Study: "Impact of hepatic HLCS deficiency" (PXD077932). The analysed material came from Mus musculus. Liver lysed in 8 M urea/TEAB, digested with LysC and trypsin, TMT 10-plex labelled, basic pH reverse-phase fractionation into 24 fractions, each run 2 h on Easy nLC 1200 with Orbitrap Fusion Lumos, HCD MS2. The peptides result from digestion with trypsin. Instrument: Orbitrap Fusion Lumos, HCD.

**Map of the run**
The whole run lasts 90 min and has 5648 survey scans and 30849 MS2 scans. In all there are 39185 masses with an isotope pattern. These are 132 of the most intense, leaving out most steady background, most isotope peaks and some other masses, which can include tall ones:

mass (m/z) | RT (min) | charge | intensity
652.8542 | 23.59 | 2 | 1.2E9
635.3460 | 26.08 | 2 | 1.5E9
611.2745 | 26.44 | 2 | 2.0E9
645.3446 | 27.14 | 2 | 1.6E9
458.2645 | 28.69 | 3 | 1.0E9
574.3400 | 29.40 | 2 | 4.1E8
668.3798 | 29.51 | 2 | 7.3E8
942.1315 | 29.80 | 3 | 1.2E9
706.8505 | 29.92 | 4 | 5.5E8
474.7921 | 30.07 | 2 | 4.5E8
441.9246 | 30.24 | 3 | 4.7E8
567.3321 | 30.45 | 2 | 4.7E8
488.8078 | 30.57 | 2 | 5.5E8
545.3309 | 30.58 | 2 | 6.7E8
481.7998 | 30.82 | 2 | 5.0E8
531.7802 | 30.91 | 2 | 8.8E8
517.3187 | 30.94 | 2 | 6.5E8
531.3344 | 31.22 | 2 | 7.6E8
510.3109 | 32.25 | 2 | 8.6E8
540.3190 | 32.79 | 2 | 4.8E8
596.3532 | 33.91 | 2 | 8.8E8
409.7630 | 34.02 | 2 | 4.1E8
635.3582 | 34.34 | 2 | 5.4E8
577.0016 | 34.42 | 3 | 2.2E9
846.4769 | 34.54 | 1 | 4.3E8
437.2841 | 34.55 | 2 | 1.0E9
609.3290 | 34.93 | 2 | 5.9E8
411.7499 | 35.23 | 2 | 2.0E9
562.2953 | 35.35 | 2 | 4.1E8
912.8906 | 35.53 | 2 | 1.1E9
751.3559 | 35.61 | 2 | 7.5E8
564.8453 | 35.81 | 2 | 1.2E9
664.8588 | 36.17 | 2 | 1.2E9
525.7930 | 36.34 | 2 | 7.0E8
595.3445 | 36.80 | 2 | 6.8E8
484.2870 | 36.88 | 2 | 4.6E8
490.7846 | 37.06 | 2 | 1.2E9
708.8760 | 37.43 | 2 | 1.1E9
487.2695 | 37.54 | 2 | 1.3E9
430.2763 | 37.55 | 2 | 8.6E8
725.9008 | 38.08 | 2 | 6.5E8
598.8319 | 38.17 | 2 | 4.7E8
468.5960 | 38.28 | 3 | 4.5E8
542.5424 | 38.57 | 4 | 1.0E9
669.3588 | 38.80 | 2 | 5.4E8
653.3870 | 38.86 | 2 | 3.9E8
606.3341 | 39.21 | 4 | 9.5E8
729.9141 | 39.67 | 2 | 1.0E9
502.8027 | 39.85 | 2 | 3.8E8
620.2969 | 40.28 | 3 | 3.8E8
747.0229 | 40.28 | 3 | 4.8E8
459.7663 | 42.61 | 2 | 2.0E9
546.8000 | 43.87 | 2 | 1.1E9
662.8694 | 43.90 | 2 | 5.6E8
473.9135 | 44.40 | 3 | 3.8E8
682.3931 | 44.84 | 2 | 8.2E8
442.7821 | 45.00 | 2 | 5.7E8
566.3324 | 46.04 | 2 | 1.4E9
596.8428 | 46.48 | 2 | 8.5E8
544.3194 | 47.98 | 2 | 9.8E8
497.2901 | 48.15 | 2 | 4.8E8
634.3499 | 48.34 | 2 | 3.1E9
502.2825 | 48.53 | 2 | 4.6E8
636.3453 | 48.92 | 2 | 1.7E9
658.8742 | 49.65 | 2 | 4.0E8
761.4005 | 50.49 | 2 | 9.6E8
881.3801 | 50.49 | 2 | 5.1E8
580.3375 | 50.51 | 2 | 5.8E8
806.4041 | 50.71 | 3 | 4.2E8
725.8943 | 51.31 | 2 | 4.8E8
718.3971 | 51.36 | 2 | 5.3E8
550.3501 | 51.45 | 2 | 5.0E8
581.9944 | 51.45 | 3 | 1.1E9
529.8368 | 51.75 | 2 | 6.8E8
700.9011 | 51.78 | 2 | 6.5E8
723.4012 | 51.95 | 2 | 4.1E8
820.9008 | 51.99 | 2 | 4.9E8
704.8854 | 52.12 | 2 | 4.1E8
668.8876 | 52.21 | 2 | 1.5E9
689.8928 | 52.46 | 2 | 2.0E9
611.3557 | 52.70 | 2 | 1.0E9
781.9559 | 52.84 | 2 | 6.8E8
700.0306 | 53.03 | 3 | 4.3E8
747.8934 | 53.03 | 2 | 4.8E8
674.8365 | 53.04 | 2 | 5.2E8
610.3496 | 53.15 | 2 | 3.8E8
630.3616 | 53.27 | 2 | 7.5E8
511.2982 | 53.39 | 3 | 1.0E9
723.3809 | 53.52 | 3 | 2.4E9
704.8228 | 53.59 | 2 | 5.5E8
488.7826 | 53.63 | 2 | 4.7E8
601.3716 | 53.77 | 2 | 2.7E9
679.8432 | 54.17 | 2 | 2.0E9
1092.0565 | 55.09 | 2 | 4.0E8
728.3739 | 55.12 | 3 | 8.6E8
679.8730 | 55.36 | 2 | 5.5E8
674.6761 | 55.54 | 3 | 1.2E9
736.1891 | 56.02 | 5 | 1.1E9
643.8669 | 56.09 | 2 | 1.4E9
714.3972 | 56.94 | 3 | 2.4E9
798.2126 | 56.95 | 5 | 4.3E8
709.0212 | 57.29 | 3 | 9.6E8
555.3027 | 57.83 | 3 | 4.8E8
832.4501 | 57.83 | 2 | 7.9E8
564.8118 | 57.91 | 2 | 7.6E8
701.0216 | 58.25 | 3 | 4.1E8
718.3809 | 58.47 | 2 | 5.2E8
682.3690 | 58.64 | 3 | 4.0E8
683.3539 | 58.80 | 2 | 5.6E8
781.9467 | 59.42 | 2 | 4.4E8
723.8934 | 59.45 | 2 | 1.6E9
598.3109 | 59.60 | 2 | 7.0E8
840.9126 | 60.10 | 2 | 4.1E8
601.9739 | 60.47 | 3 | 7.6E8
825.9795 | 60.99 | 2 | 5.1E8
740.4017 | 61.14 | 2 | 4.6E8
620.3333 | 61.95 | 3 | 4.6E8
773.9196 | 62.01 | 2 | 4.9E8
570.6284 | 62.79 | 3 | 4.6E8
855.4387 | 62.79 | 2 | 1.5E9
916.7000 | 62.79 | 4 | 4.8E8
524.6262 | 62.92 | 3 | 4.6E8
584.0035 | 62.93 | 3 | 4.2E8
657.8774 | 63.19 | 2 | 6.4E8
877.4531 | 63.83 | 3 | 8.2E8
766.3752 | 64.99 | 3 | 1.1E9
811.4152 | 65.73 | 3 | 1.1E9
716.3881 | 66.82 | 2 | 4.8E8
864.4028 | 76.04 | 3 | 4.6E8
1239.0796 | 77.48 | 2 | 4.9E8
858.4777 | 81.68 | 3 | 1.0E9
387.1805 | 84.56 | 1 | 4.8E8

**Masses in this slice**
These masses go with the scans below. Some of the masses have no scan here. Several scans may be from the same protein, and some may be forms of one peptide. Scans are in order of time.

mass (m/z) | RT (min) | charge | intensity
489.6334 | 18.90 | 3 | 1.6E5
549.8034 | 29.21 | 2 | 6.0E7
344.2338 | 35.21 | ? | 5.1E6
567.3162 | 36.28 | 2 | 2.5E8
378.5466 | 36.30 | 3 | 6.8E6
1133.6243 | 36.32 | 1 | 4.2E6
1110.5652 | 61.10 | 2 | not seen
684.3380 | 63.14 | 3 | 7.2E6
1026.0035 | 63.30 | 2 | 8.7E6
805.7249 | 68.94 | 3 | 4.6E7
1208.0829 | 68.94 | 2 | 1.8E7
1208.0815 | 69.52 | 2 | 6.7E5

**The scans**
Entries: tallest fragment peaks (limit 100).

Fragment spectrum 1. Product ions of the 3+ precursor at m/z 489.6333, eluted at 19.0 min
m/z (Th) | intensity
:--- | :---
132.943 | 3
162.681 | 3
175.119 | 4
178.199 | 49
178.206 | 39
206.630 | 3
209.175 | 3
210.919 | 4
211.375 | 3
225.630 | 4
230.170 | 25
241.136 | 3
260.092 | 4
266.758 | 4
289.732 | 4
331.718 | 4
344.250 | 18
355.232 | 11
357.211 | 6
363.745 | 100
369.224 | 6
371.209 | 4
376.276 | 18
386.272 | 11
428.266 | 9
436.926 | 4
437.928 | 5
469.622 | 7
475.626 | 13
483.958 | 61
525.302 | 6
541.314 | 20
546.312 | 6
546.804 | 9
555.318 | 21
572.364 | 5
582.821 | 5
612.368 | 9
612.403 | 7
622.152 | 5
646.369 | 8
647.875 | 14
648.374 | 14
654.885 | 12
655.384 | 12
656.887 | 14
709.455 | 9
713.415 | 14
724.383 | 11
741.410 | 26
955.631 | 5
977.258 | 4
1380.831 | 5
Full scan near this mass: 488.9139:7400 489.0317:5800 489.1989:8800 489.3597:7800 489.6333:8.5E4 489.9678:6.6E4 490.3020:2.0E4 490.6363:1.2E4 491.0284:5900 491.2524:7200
Fragment assignments:
m/z 376.276: y1
m/z 363.745: y4^2
m/z 428.266: y5^2
m/z 541.314: y7^2
m/z 386.272: b1
m/z 612.368: b3
m/z 741.410: b4
m/z 371.209: b4^2
m/z 546.312: b7^2
m/z 612.403: y3-17
m/z 709.455: y4-17
m/z 355.232: y4-17^2
m/z 724.383: b4-17
m/z 713.415: a4
m/z 483.958: parent-17^3
m/z 230.170: intact tag
Best hit: (tmt)-RPEEPPRK(tmt) (0.95)

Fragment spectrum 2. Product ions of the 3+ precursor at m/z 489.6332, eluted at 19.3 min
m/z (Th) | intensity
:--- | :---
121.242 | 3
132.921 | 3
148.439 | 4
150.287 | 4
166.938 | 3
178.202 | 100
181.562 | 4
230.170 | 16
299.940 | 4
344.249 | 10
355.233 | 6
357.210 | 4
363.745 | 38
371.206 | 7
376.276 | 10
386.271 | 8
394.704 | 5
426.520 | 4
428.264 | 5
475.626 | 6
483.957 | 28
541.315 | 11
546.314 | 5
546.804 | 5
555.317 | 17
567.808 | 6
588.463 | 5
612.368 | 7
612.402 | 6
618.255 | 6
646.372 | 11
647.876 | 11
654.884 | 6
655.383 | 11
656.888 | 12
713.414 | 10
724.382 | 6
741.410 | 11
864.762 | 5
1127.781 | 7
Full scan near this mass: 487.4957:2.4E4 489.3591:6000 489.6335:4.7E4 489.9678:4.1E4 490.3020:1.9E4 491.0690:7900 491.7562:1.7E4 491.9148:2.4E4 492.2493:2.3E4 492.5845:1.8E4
The same precursor as scan 1 and at about the same time. The peaks in common include scan 1's b3, b4, b4^2, b7^2, y1, y4^2, y5^2 and y7^2.
Fragment assignments:
m/z 376.276: y1
m/z 363.745: y4^2
m/z 428.264: y5^2
m/z 541.315: y7^2
m/z 386.271: b1
m/z 612.368: b3
m/z 741.410: b4
m/z 371.206: b4^2
m/z 546.314: b7^2
m/z 612.402: y3-17
m/z 355.233: y4-17^2
m/z 724.382: b4-17
m/z 713.414: a4
m/z 483.957: parent-17^3
m/z 230.170: intact tag
Best hit: (tmt)-RPEEPPRK(tmt) (0.95)

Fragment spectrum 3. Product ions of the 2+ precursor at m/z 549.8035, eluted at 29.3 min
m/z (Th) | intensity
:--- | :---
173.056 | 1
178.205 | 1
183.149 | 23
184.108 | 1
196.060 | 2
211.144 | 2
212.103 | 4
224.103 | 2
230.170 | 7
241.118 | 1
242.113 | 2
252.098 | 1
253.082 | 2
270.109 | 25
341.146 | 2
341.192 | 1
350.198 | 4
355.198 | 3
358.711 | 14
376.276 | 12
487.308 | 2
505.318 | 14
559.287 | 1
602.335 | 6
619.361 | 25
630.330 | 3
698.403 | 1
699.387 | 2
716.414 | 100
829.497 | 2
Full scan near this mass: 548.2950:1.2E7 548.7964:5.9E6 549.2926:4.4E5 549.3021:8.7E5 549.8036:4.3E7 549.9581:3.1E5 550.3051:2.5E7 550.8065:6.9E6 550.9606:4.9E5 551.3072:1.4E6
Fragment assignments:
m/z 376.276: y1
m/z 505.318: y2
m/z 619.361: y3
m/z 716.414: y4
m/z 358.711: y4^2
m/z 829.497: y5
m/z 173.056: b2
m/z 270.109: b3
m/z 487.308: y2-18
m/z 602.335: y3-17
m/z 698.403: y4-18
m/z 699.387: y4-17
m/z 350.198: y4-17^2
m/z 252.098: b3-18
m/z 242.113: a3
m/z 183.149: internal-PI-28
m/z 184.108: internal-PN-28
m/z 211.144: internal-PI
m/z 212.103: internal-PN
m/z 341.146: internal-PNE
m/z 230.170: intact tag
Best hit: GDPIPNEK(tmt) (0.99)

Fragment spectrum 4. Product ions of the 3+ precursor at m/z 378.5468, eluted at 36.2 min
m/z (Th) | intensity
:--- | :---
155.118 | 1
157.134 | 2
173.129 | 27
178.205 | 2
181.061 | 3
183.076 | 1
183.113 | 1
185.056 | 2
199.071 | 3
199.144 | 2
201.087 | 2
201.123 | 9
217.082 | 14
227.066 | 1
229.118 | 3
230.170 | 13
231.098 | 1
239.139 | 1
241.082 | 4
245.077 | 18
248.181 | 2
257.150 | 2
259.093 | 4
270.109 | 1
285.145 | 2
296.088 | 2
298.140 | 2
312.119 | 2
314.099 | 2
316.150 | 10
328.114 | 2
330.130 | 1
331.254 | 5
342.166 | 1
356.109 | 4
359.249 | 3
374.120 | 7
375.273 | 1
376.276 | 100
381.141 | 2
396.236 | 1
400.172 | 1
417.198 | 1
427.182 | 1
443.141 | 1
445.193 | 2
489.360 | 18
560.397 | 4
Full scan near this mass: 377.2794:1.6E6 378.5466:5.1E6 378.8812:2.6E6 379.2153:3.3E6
Fragment assignments:
m/z 376.276: y1
m/z 489.360: y2
m/z 560.397: y3
m/z 201.123: b2
m/z 316.150: b3
m/z 445.193: b4
m/z 359.249: y1-17
m/z 183.113: b2-18
m/z 298.140: b3-18
m/z 427.182: b4-18
m/z 173.129: a2
m/z 417.198: a4
m/z 183.076: internal-EA-18
m/z 201.087: internal-EA
m/z 217.082: internal-DE-28
m/z 227.066: internal-DE-18
m/z 229.118: internal-LD
m/z 231.098: internal-EE-28
m/z 241.082: internal-EE-18
m/z 245.077: internal-DE
m/z 259.093: internal-EE
m/z 312.119: internal-EEA-18
m/z 330.130: internal-EEA
m/z 356.109: internal-DEE-18
m/z 374.120: internal-DEE
m/z 230.170: intact tag
Best hit: SLDEEAIK(tmt) (0.99)

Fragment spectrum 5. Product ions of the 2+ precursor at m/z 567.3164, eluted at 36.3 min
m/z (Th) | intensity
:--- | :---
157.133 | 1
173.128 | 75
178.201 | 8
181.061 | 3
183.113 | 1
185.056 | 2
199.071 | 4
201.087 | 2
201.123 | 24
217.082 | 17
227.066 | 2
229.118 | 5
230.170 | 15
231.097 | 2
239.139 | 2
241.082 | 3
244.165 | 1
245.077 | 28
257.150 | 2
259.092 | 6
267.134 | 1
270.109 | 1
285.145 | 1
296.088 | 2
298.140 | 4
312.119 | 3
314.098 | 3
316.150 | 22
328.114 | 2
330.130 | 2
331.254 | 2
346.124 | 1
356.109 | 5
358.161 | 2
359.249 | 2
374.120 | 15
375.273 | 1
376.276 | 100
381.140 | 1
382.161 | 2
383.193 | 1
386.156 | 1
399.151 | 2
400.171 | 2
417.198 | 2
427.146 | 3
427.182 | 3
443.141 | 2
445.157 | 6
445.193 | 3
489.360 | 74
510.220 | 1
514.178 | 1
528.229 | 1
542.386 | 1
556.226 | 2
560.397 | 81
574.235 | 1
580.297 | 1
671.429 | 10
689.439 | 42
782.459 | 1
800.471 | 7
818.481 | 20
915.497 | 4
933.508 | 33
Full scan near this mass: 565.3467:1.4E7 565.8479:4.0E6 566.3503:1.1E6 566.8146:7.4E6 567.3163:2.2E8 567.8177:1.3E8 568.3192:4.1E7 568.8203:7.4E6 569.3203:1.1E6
The same neutral mass as scan 4, in a different charge state and at about the same time. The peaks in common include scan 4's b2, b3, b4, y1, y2 and y3.
Fragment assignments:
m/z 376.276: y1
m/z 489.360: y2
m/z 560.397: y3
m/z 689.439: y4
m/z 818.481: y5
m/z 933.508: y6
m/z 201.123: b2
m/z 316.150: b3
m/z 445.193: b4
m/z 574.235: b5
m/z 359.249: y1-17
m/z 542.386: y3-18
m/z 671.429: y4-18
m/z 800.471: y5-18
m/z 915.497: y6-18
m/z 183.113: b2-18
m/z 298.140: b3-18
m/z 427.182: b4-18
m/z 556.226: b5-18
m/z 173.128: a2
m/z 417.198: a4
m/z 201.087: internal-EA
m/z 217.082: internal-DE-28
m/z 227.066: internal-DE-18
m/z 229.118: internal-LD
m/z 231.097: internal-EE-28
m/z 241.082: internal-EE-18
m/z 245.077: internal-DE
m/z 259.092: internal-EE
m/z 312.119: internal-EEA-18
m/z 330.130: internal-EEA
m/z 356.109: internal-DEE-18
m/z 358.161: internal-LDE
m/z 374.120: internal-DEE
m/z 445.157: internal-DEEA
m/z 230.170: intact tag
Best hit: SLDEEAIK(tmt) (0.99)

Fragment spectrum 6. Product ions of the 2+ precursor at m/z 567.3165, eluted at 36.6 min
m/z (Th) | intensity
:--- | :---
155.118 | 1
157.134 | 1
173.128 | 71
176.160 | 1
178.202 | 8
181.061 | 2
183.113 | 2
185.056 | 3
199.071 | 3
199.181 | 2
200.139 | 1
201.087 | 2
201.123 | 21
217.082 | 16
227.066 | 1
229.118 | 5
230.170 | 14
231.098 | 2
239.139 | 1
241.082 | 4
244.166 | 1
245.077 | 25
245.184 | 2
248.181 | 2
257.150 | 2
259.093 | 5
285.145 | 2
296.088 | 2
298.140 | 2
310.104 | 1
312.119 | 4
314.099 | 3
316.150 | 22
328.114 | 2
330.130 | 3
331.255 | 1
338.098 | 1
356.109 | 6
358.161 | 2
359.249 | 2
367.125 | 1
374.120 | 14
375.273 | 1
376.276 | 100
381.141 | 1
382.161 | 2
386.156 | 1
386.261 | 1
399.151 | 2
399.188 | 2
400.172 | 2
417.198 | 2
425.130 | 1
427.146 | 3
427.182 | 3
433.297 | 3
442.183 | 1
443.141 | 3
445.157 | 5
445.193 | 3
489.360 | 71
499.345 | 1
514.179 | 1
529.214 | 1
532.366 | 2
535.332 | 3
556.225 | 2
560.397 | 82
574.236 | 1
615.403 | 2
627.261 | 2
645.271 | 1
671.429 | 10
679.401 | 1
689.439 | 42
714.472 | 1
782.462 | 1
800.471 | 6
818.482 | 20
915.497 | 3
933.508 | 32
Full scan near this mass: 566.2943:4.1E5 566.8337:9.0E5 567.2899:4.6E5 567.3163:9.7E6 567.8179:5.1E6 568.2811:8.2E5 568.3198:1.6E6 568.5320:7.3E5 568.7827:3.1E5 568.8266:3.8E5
The same neutral mass as scan 4, at another charge and at about the same time. Shared peaks include that scan's b2, b3, b4, y1, y2 and y3.
Fragment assignments:
m/z 376.276: y1
m/z 489.360: y2
m/z 560.397: y3
m/z 689.439: y4
m/z 818.482: y5
m/z 933.508: y6
m/z 201.123: b2
m/z 316.150: b3
m/z 445.193: b4
m/z 574.236: b5
m/z 645.271: b6
m/z 359.249: y1-17
m/z 671.429: y4-18
m/z 800.471: y5-18
m/z 915.497: y6-18
m/z 183.113: b2-18
m/z 298.140: b3-18
m/z 427.182: b4-18
m/z 556.225: b5-18
m/z 627.261: b6-18
m/z 173.128: a2
m/z 417.198: a4
m/z 201.087: internal-EA
m/z 217.082: internal-DE-28
m/z 227.066: internal-DE-18
m/z 229.118: internal-LD
m/z 231.098: internal-EE-28
m/z 241.082: internal-EE-18
m/z 245.077: internal-DE
m/z 259.093: internal-EE
m/z 312.119: internal-EEA-18
m/z 330.130: internal-EEA
m/z 356.109: internal-DEE-18
m/z 358.161: internal-LDE
m/z 374.120: internal-DEE
m/z 445.157: internal-DEEA
m/z 230.170: intact tag
Best hit: SLDEEAIK(tmt) (0.99)

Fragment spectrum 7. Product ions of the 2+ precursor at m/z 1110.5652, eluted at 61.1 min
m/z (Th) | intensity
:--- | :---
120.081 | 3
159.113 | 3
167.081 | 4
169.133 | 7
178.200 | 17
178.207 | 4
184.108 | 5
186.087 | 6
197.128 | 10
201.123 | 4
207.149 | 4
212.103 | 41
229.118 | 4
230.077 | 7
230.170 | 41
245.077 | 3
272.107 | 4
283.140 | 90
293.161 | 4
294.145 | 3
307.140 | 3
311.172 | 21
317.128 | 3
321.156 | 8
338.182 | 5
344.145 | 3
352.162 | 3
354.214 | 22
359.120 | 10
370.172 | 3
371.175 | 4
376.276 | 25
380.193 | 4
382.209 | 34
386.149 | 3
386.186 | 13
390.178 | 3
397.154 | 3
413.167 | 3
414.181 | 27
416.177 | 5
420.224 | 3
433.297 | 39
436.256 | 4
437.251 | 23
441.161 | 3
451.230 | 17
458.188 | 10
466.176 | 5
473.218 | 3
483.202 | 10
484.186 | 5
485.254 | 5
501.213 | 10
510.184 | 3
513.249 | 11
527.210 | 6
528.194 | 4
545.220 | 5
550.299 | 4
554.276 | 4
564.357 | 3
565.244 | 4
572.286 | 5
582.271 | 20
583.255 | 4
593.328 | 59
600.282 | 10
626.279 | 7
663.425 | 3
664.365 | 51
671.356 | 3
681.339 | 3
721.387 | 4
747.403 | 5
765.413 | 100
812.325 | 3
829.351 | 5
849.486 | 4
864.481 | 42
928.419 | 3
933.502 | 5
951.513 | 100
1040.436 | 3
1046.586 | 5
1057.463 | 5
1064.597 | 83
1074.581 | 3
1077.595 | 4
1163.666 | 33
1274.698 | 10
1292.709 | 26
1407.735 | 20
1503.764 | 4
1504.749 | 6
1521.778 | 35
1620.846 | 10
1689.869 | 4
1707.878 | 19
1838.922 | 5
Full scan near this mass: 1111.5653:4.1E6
Fragment assignments:
m/z 376.276: y1
m/z 433.297: y2
m/z 593.328: y3
m/z 664.365: y4
m/z 765.413: y5
m/z 864.481: y6
m/z 951.513: y7
m/z 1064.597: y8
m/z 1163.666: y9
m/z 1292.709: y10
m/z 1407.735: y11
m/z 1521.778: y12
m/z 1620.846: y13
m/z 1707.878: y14
m/z 1838.922: y15
m/z 197.128: b2
m/z 311.172: b3
m/z 382.209: b4
m/z 513.249: b5
m/z 600.282: b6
m/z 928.419: b9
m/z 1057.463: b10
m/z 747.403: y5-18
m/z 933.502: y7-18
m/z 1046.586: y8-18
m/z 1274.698: y10-18
m/z 1503.764: y12-18
m/z 1504.749: y12-17
m/z 1689.869: y14-18
m/z 293.161: b3-18
m/z 294.145: b3-17
m/z 582.271: b6-18
m/z 583.255: b6-17
m/z 681.339: b7-18
m/z 1040.436: b10-17
m/z 169.133: a2
m/z 354.214: a4
m/z 485.254: a5
m/z 572.286: a6
m/z 184.108: internal-PN-28
m/z 186.087: internal-NA
m/z 201.123: internal-LS
m/z 212.103: internal-PN
m/z 229.118: internal-EV
m/z 230.077: internal-ND
m/z 245.077: internal-DE
m/z 283.140: internal-PNA
m/z 317.128: internal-NAM
m/z 344.145: internal-DEV
m/z 359.120: internal-NDE
m/z 414.181: internal-PNAM
m/z 416.177: internal-SVND
m/z 458.188: internal-VNDE
m/z 501.213: internal-PNAMS
m/z 230.170: intact tag
Best hit: VPNAMSVNDEVLSVTAC(cam)GK(tmt) (0.99)

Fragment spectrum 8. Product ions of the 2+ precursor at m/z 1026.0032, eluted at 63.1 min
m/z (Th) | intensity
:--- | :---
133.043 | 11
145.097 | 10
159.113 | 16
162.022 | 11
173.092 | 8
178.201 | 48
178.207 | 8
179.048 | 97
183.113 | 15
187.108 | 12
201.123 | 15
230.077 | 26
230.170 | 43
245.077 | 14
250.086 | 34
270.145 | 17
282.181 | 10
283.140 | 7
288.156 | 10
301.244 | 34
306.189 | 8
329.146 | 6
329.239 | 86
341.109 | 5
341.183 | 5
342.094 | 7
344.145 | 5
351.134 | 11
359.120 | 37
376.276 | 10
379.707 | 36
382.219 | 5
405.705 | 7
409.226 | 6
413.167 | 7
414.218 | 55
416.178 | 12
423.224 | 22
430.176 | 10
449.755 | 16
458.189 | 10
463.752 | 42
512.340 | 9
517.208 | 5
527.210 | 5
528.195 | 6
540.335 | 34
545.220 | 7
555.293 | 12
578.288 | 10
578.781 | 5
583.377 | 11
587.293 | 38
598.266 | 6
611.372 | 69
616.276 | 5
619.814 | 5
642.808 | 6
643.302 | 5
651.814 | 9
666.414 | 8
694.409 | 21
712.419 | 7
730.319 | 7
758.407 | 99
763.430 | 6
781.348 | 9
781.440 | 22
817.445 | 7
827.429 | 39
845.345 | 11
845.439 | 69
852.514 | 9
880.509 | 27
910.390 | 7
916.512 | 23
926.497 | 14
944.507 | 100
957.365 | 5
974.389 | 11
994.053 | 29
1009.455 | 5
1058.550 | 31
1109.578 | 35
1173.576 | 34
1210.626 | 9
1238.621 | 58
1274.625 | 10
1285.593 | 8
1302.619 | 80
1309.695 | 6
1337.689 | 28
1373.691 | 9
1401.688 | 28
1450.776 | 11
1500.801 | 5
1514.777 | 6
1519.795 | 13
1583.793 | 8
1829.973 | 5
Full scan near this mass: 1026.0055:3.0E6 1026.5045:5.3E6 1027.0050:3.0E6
Fragment assignments:
m/z 179.048: y1
m/z 250.086: y2
m/z 351.134: y3
m/z 329.239: b1
m/z 540.335: b3
m/z 611.372: b4
m/z 758.407: b5
m/z 845.439: b6
m/z 944.507: b7
m/z 1058.550: b8
m/z 1173.576: b9
m/z 1302.619: b10
m/z 1401.688: b11
m/z 1514.777: b12
m/z 694.409: b5-64
m/z 781.440: b6-64
m/z 827.429: b6-18
m/z 880.509: b7-64
m/z 926.497: b7-18
m/z 1109.578: b9-64
m/z 1238.621: b10-64
m/z 1285.593: b10-17
m/z 1337.689: b11-64
m/z 1450.776: b12-64
m/z 1583.793: b13-18
m/z 301.244: a1
m/z 512.340: a3
m/z 583.377: a4
m/z 817.445: a6
m/z 916.512: a7
m/z 1274.625: a10
m/z 1373.691: a11
m/z 145.097: internal-TA-28
m/z 159.113: internal-SV-28
m/z 173.092: internal-TA
m/z 183.113: internal-LS-18
m/z 187.108: internal-SV
m/z 201.123: internal-LS
m/z 230.077: internal-ND
m/z 245.077: internal-DE
m/z 270.145: internal-SVT-18
m/z 283.140: internal-PNA
m/z 288.156: internal-SVT
m/z 329.146: internal-VND
m/z 341.109: internal-NDE-18
m/z 344.145: internal-DEV
m/z 359.120: internal-NDE
m/z 416.178: internal-SVND
m/z 430.176: internal-PNAM(ox)
m/z 458.189: internal-VNDE
m/z 517.208: internal-PNAM(ox)S
m/z 616.276: internal-PNAM(ox)SV
m/z 133.043: immonium C(cam)
m/z 230.170: intact tag
Best hit: (tmt)-VPNAM(ox)SVNDEVLSVTAC(cam) (0.99)

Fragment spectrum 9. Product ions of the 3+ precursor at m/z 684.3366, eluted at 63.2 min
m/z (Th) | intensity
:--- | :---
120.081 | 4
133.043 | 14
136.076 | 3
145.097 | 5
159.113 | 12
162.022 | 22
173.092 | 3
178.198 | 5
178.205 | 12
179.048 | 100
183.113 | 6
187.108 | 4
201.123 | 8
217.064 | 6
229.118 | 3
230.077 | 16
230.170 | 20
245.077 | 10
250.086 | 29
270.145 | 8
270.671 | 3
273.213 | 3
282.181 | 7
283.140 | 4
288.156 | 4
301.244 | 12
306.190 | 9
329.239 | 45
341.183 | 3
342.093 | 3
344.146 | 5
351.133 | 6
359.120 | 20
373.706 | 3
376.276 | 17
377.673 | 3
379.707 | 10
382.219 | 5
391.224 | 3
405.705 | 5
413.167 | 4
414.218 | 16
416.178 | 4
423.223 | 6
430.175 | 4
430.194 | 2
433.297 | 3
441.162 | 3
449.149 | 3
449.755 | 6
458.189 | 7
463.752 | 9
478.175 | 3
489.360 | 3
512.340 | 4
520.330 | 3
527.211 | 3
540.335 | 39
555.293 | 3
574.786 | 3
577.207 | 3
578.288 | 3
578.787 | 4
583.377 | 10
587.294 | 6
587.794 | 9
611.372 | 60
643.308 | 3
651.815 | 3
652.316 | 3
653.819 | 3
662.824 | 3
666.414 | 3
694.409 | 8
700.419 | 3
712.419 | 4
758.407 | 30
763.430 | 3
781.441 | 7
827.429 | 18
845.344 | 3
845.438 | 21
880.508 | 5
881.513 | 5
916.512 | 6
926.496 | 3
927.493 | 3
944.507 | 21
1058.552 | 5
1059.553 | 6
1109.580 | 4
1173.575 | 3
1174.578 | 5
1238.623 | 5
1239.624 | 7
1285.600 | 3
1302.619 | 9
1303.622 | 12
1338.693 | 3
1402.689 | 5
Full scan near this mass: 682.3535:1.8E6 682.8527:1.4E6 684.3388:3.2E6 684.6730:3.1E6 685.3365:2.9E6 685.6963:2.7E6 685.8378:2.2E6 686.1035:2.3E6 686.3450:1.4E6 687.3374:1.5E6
Same neutral mass as scan 8, at another charge and at about the same time. Recurring here: that scan's b6, b7, b8, b9, b10, y1, y2 and y3.
Fragment assignments:
m/z 179.048: y1
m/z 250.086: y2
m/z 351.133: y3
m/z 329.239: b1
m/z 540.335: b3
m/z 611.372: b4
m/z 758.407: b5
m/z 845.438: b6
m/z 944.507: b7
m/z 1058.552: b8
m/z 1173.575: b9
m/z 1302.619: b10
m/z 694.409: b5-64
m/z 781.441: b6-64
m/z 827.429: b6-18
m/z 880.508: b7-64
m/z 926.496: b7-18
m/z 1109.580: b9-64
m/z 1238.623: b10-64
m/z 1285.600: b10-17
m/z 301.244: a1
m/z 512.340: a3
m/z 583.377: a4
m/z 916.512: a7
m/z 145.097: internal-TA-28
m/z 159.113: internal-SV-28
m/z 173.092: internal-TA
m/z 183.113: internal-LS-18
m/z 187.108: internal-SV
m/z 201.123: internal-LS
m/z 229.118: internal-EV
m/z 230.077: internal-ND
m/z 245.077: internal-DE
m/z 270.145: internal-SVT-18
m/z 283.140: internal-PNA
m/z 288.156: internal-SVT
m/z 344.146: internal-DEV
m/z 359.120: internal-NDE
m/z 416.178: internal-SVND
m/z 430.175: internal-PNAM(ox)
m/z 458.189: internal-VNDE
m/z 133.043: immonium C(cam)
m/z 230.170: intact tag
m/z 881.513: b7-64 M+1
m/z 927.493: b7-18 M+1
m/z 1059.553: b8 M+1
m/z 1174.578: b9 M+1
m/z 1303.622: b10 M+1
Best hit: (tmt)-VPNAM(ox)SVNDEVLSVTAC(cam) (0.99)

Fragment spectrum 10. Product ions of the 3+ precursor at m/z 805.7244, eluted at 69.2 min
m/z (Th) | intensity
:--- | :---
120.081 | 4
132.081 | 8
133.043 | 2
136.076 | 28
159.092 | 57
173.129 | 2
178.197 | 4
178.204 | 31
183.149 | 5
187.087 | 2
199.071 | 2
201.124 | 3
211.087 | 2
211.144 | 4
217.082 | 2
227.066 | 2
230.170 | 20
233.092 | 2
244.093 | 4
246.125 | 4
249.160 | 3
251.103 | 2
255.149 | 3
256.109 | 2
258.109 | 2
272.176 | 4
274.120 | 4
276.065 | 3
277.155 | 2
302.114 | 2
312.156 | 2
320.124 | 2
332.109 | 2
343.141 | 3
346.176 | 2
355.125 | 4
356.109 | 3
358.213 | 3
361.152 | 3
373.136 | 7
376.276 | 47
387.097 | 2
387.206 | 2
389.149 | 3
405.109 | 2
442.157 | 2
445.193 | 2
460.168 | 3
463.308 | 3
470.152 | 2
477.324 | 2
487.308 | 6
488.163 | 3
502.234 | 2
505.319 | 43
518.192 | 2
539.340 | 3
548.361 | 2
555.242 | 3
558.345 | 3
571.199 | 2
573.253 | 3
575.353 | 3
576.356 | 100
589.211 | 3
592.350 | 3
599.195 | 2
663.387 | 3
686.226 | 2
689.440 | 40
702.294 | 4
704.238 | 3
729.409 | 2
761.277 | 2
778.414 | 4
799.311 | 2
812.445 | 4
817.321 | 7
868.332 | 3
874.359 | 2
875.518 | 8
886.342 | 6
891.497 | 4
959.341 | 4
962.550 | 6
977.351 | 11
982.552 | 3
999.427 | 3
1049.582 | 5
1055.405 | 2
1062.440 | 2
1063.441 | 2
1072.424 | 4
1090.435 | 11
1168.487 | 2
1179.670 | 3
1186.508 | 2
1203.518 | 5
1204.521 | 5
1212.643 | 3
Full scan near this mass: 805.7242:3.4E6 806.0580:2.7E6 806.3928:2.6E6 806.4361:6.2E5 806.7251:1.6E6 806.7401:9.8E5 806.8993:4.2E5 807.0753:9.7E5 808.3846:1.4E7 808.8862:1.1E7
Fragment assignments:
m/z 376.276: y1
m/z 505.319: y2
m/z 576.356: y3
m/z 689.440: y4
m/z 875.518: y5
m/z 962.550: y6
m/z 1049.582: y7
m/z 1212.643: y8
m/z 201.124: b2
m/z 445.193: b4
m/z 573.253: b5
m/z 702.294: b6
m/z 817.321: b7
m/z 977.351: b8
m/z 1090.435: b9
m/z 1203.518: b10
m/z 487.308: y2-18
m/z 558.345: y3-18
m/z 312.156: b3-18
m/z 555.242: b5-18
m/z 799.311: b7-18
m/z 959.341: b8-18
m/z 1072.424: b9-18
m/z 173.129: a2
m/z 1062.440: a9
m/z 199.071: internal-SE-18
m/z 217.082: internal-SE
m/z 233.092: internal-YS-18
m/z 244.093: internal-DQ
m/z 246.125: internal-C(cam)I-28
m/z 249.160: internal-LY-28
m/z 251.103: internal-YS
m/z 258.109: internal-QE
m/z 274.120: internal-C(cam)I
m/z 276.065: internal-DC(cam)
m/z 277.155: internal-LY
m/z 332.109: internal-SED
m/z 343.141: internal-SSW-18
m/z 355.125: internal-EDQ-18
m/z 361.152: internal-SSW
m/z 373.136: internal-EDQ
m/z 387.097: internal-EDC(cam)-18
m/z 387.206: internal-C(cam)IL
m/z 389.149: internal-DC(cam)I
m/z 405.109: internal-EDC(cam)
m/z 460.168: internal-SEDQ
m/z 488.163: internal-DQED
m/z 502.234: internal-DC(cam)IL
m/z 518.192: internal-EDC(cam)I
m/z 133.043: immonium C(cam)
m/z 136.076: immonium Y
m/z 159.092: immonium W
m/z 230.170: intact tag
m/z 1063.441: a9 M+1
m/z 1204.521: b10 M+1
Best hit: LSEDQEDC(cam)ILYSSWLAEK(tmt) (0.99)

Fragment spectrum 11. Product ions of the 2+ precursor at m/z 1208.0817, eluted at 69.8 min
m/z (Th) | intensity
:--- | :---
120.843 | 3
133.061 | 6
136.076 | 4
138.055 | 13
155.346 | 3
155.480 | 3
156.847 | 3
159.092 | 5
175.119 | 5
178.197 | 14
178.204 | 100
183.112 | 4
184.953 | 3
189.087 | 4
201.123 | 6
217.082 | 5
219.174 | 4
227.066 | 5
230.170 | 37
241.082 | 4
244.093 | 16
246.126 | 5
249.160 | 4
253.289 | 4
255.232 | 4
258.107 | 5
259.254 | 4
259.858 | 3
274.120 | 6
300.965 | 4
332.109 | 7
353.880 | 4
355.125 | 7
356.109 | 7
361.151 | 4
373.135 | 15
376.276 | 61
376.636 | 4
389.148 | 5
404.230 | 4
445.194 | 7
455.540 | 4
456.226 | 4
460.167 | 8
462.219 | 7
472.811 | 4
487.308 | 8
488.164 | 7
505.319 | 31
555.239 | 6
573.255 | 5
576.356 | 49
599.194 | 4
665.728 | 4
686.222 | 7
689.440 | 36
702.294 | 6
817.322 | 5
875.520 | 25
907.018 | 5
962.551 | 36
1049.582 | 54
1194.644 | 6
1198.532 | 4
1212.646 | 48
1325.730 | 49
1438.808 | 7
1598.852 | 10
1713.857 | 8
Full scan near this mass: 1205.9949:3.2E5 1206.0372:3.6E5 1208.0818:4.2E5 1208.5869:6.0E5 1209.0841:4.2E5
Same neutral mass as scan 10, in a different charge state. Shared peaks include that scan's y1, y2, y3, y4, y5, y6, y7 and y8.
Fragment assignments:
m/z 376.276: y1
m/z 505.319: y2
m/z 576.356: y3
m/z 689.440: y4
m/z 875.520: y5
m/z 962.551: y6
m/z 1049.582: y7
m/z 1212.646: y8
m/z 1325.730: y9
m/z 1438.808: y10
m/z 1598.852: y11
m/z 1713.857: y12
m/z 201.123: b2
m/z 445.194: b4
m/z 573.255: b5
m/z 702.294: b6
m/z 817.322: b7
m/z 487.308: y2-18
m/z 1194.644: y8-18
m/z 183.112: b2-18
m/z 555.239: b5-18
m/z 189.087: internal-SE-28
m/z 217.082: internal-SE
m/z 244.093: internal-DQ
m/z 246.126: internal-C(cam)I-28
m/z 258.107: internal-QE
m/z 274.120: internal-C(cam)I
m/z 332.109: internal-SED
m/z 355.125: internal-EDQ-18
m/z 361.151: internal-SSW
m/z 373.135: internal-EDQ
m/z 389.148: internal-DC(cam)I
m/z 460.167: internal-SEDQ
m/z 488.164: internal-DQED
m/z 136.076: immonium Y
m/z 159.092: immonium W
m/z 230.170: intact tag
Best hit: LSEDQEDC(cam)ILYSSWLAEK(tmt) (0.99)

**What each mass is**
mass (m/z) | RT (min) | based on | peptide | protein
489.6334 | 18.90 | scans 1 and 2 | (tmt)-RPEEPPRK(tmt) | Mug1
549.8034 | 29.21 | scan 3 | GDPIPNEK(tmt) | Mug1
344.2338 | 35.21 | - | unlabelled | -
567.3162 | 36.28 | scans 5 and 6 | SLDEEAIK(tmt) | Mug1 (or a close relative)
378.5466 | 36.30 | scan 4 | SLDEEAIK(tmt) | Mug1 (or a close relative)
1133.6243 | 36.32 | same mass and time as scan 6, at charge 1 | SLDEEAIK(tmt) | Mug1 (or a close relative)
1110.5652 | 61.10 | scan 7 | VPNAMSVNDEVLSVTAC(cam)GK(tmt) | Mug1
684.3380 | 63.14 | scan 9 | (tmt)-VPNAM(ox)SVNDEVLSVTAC(cam) | Mug1
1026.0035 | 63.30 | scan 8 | (tmt)-VPNAM(ox)SVNDEVLSVTAC(cam) | Mug1
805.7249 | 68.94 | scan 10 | LSEDQEDC(cam)ILYSSWLAEK(tmt) | Mug1
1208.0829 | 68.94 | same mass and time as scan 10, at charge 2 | LSEDQEDC(cam)ILYSSWLAEK(tmt) | Mug1
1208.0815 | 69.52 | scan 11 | LSEDQEDC(cam)ILYSSWLAEK(tmt) | Mug1

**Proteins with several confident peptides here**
- Scans 1, 2, 3, 4, 5, 6, 7, 8, 9, 10 and 11: 6 peptides of Murinoglobulin-1 (Mug1, P28665). These scans cover residues 235-253, 366-373, 627-644, 714-721 and 1171-1178 of its 1476 residues. 1 of the peptides could also come from a close relative.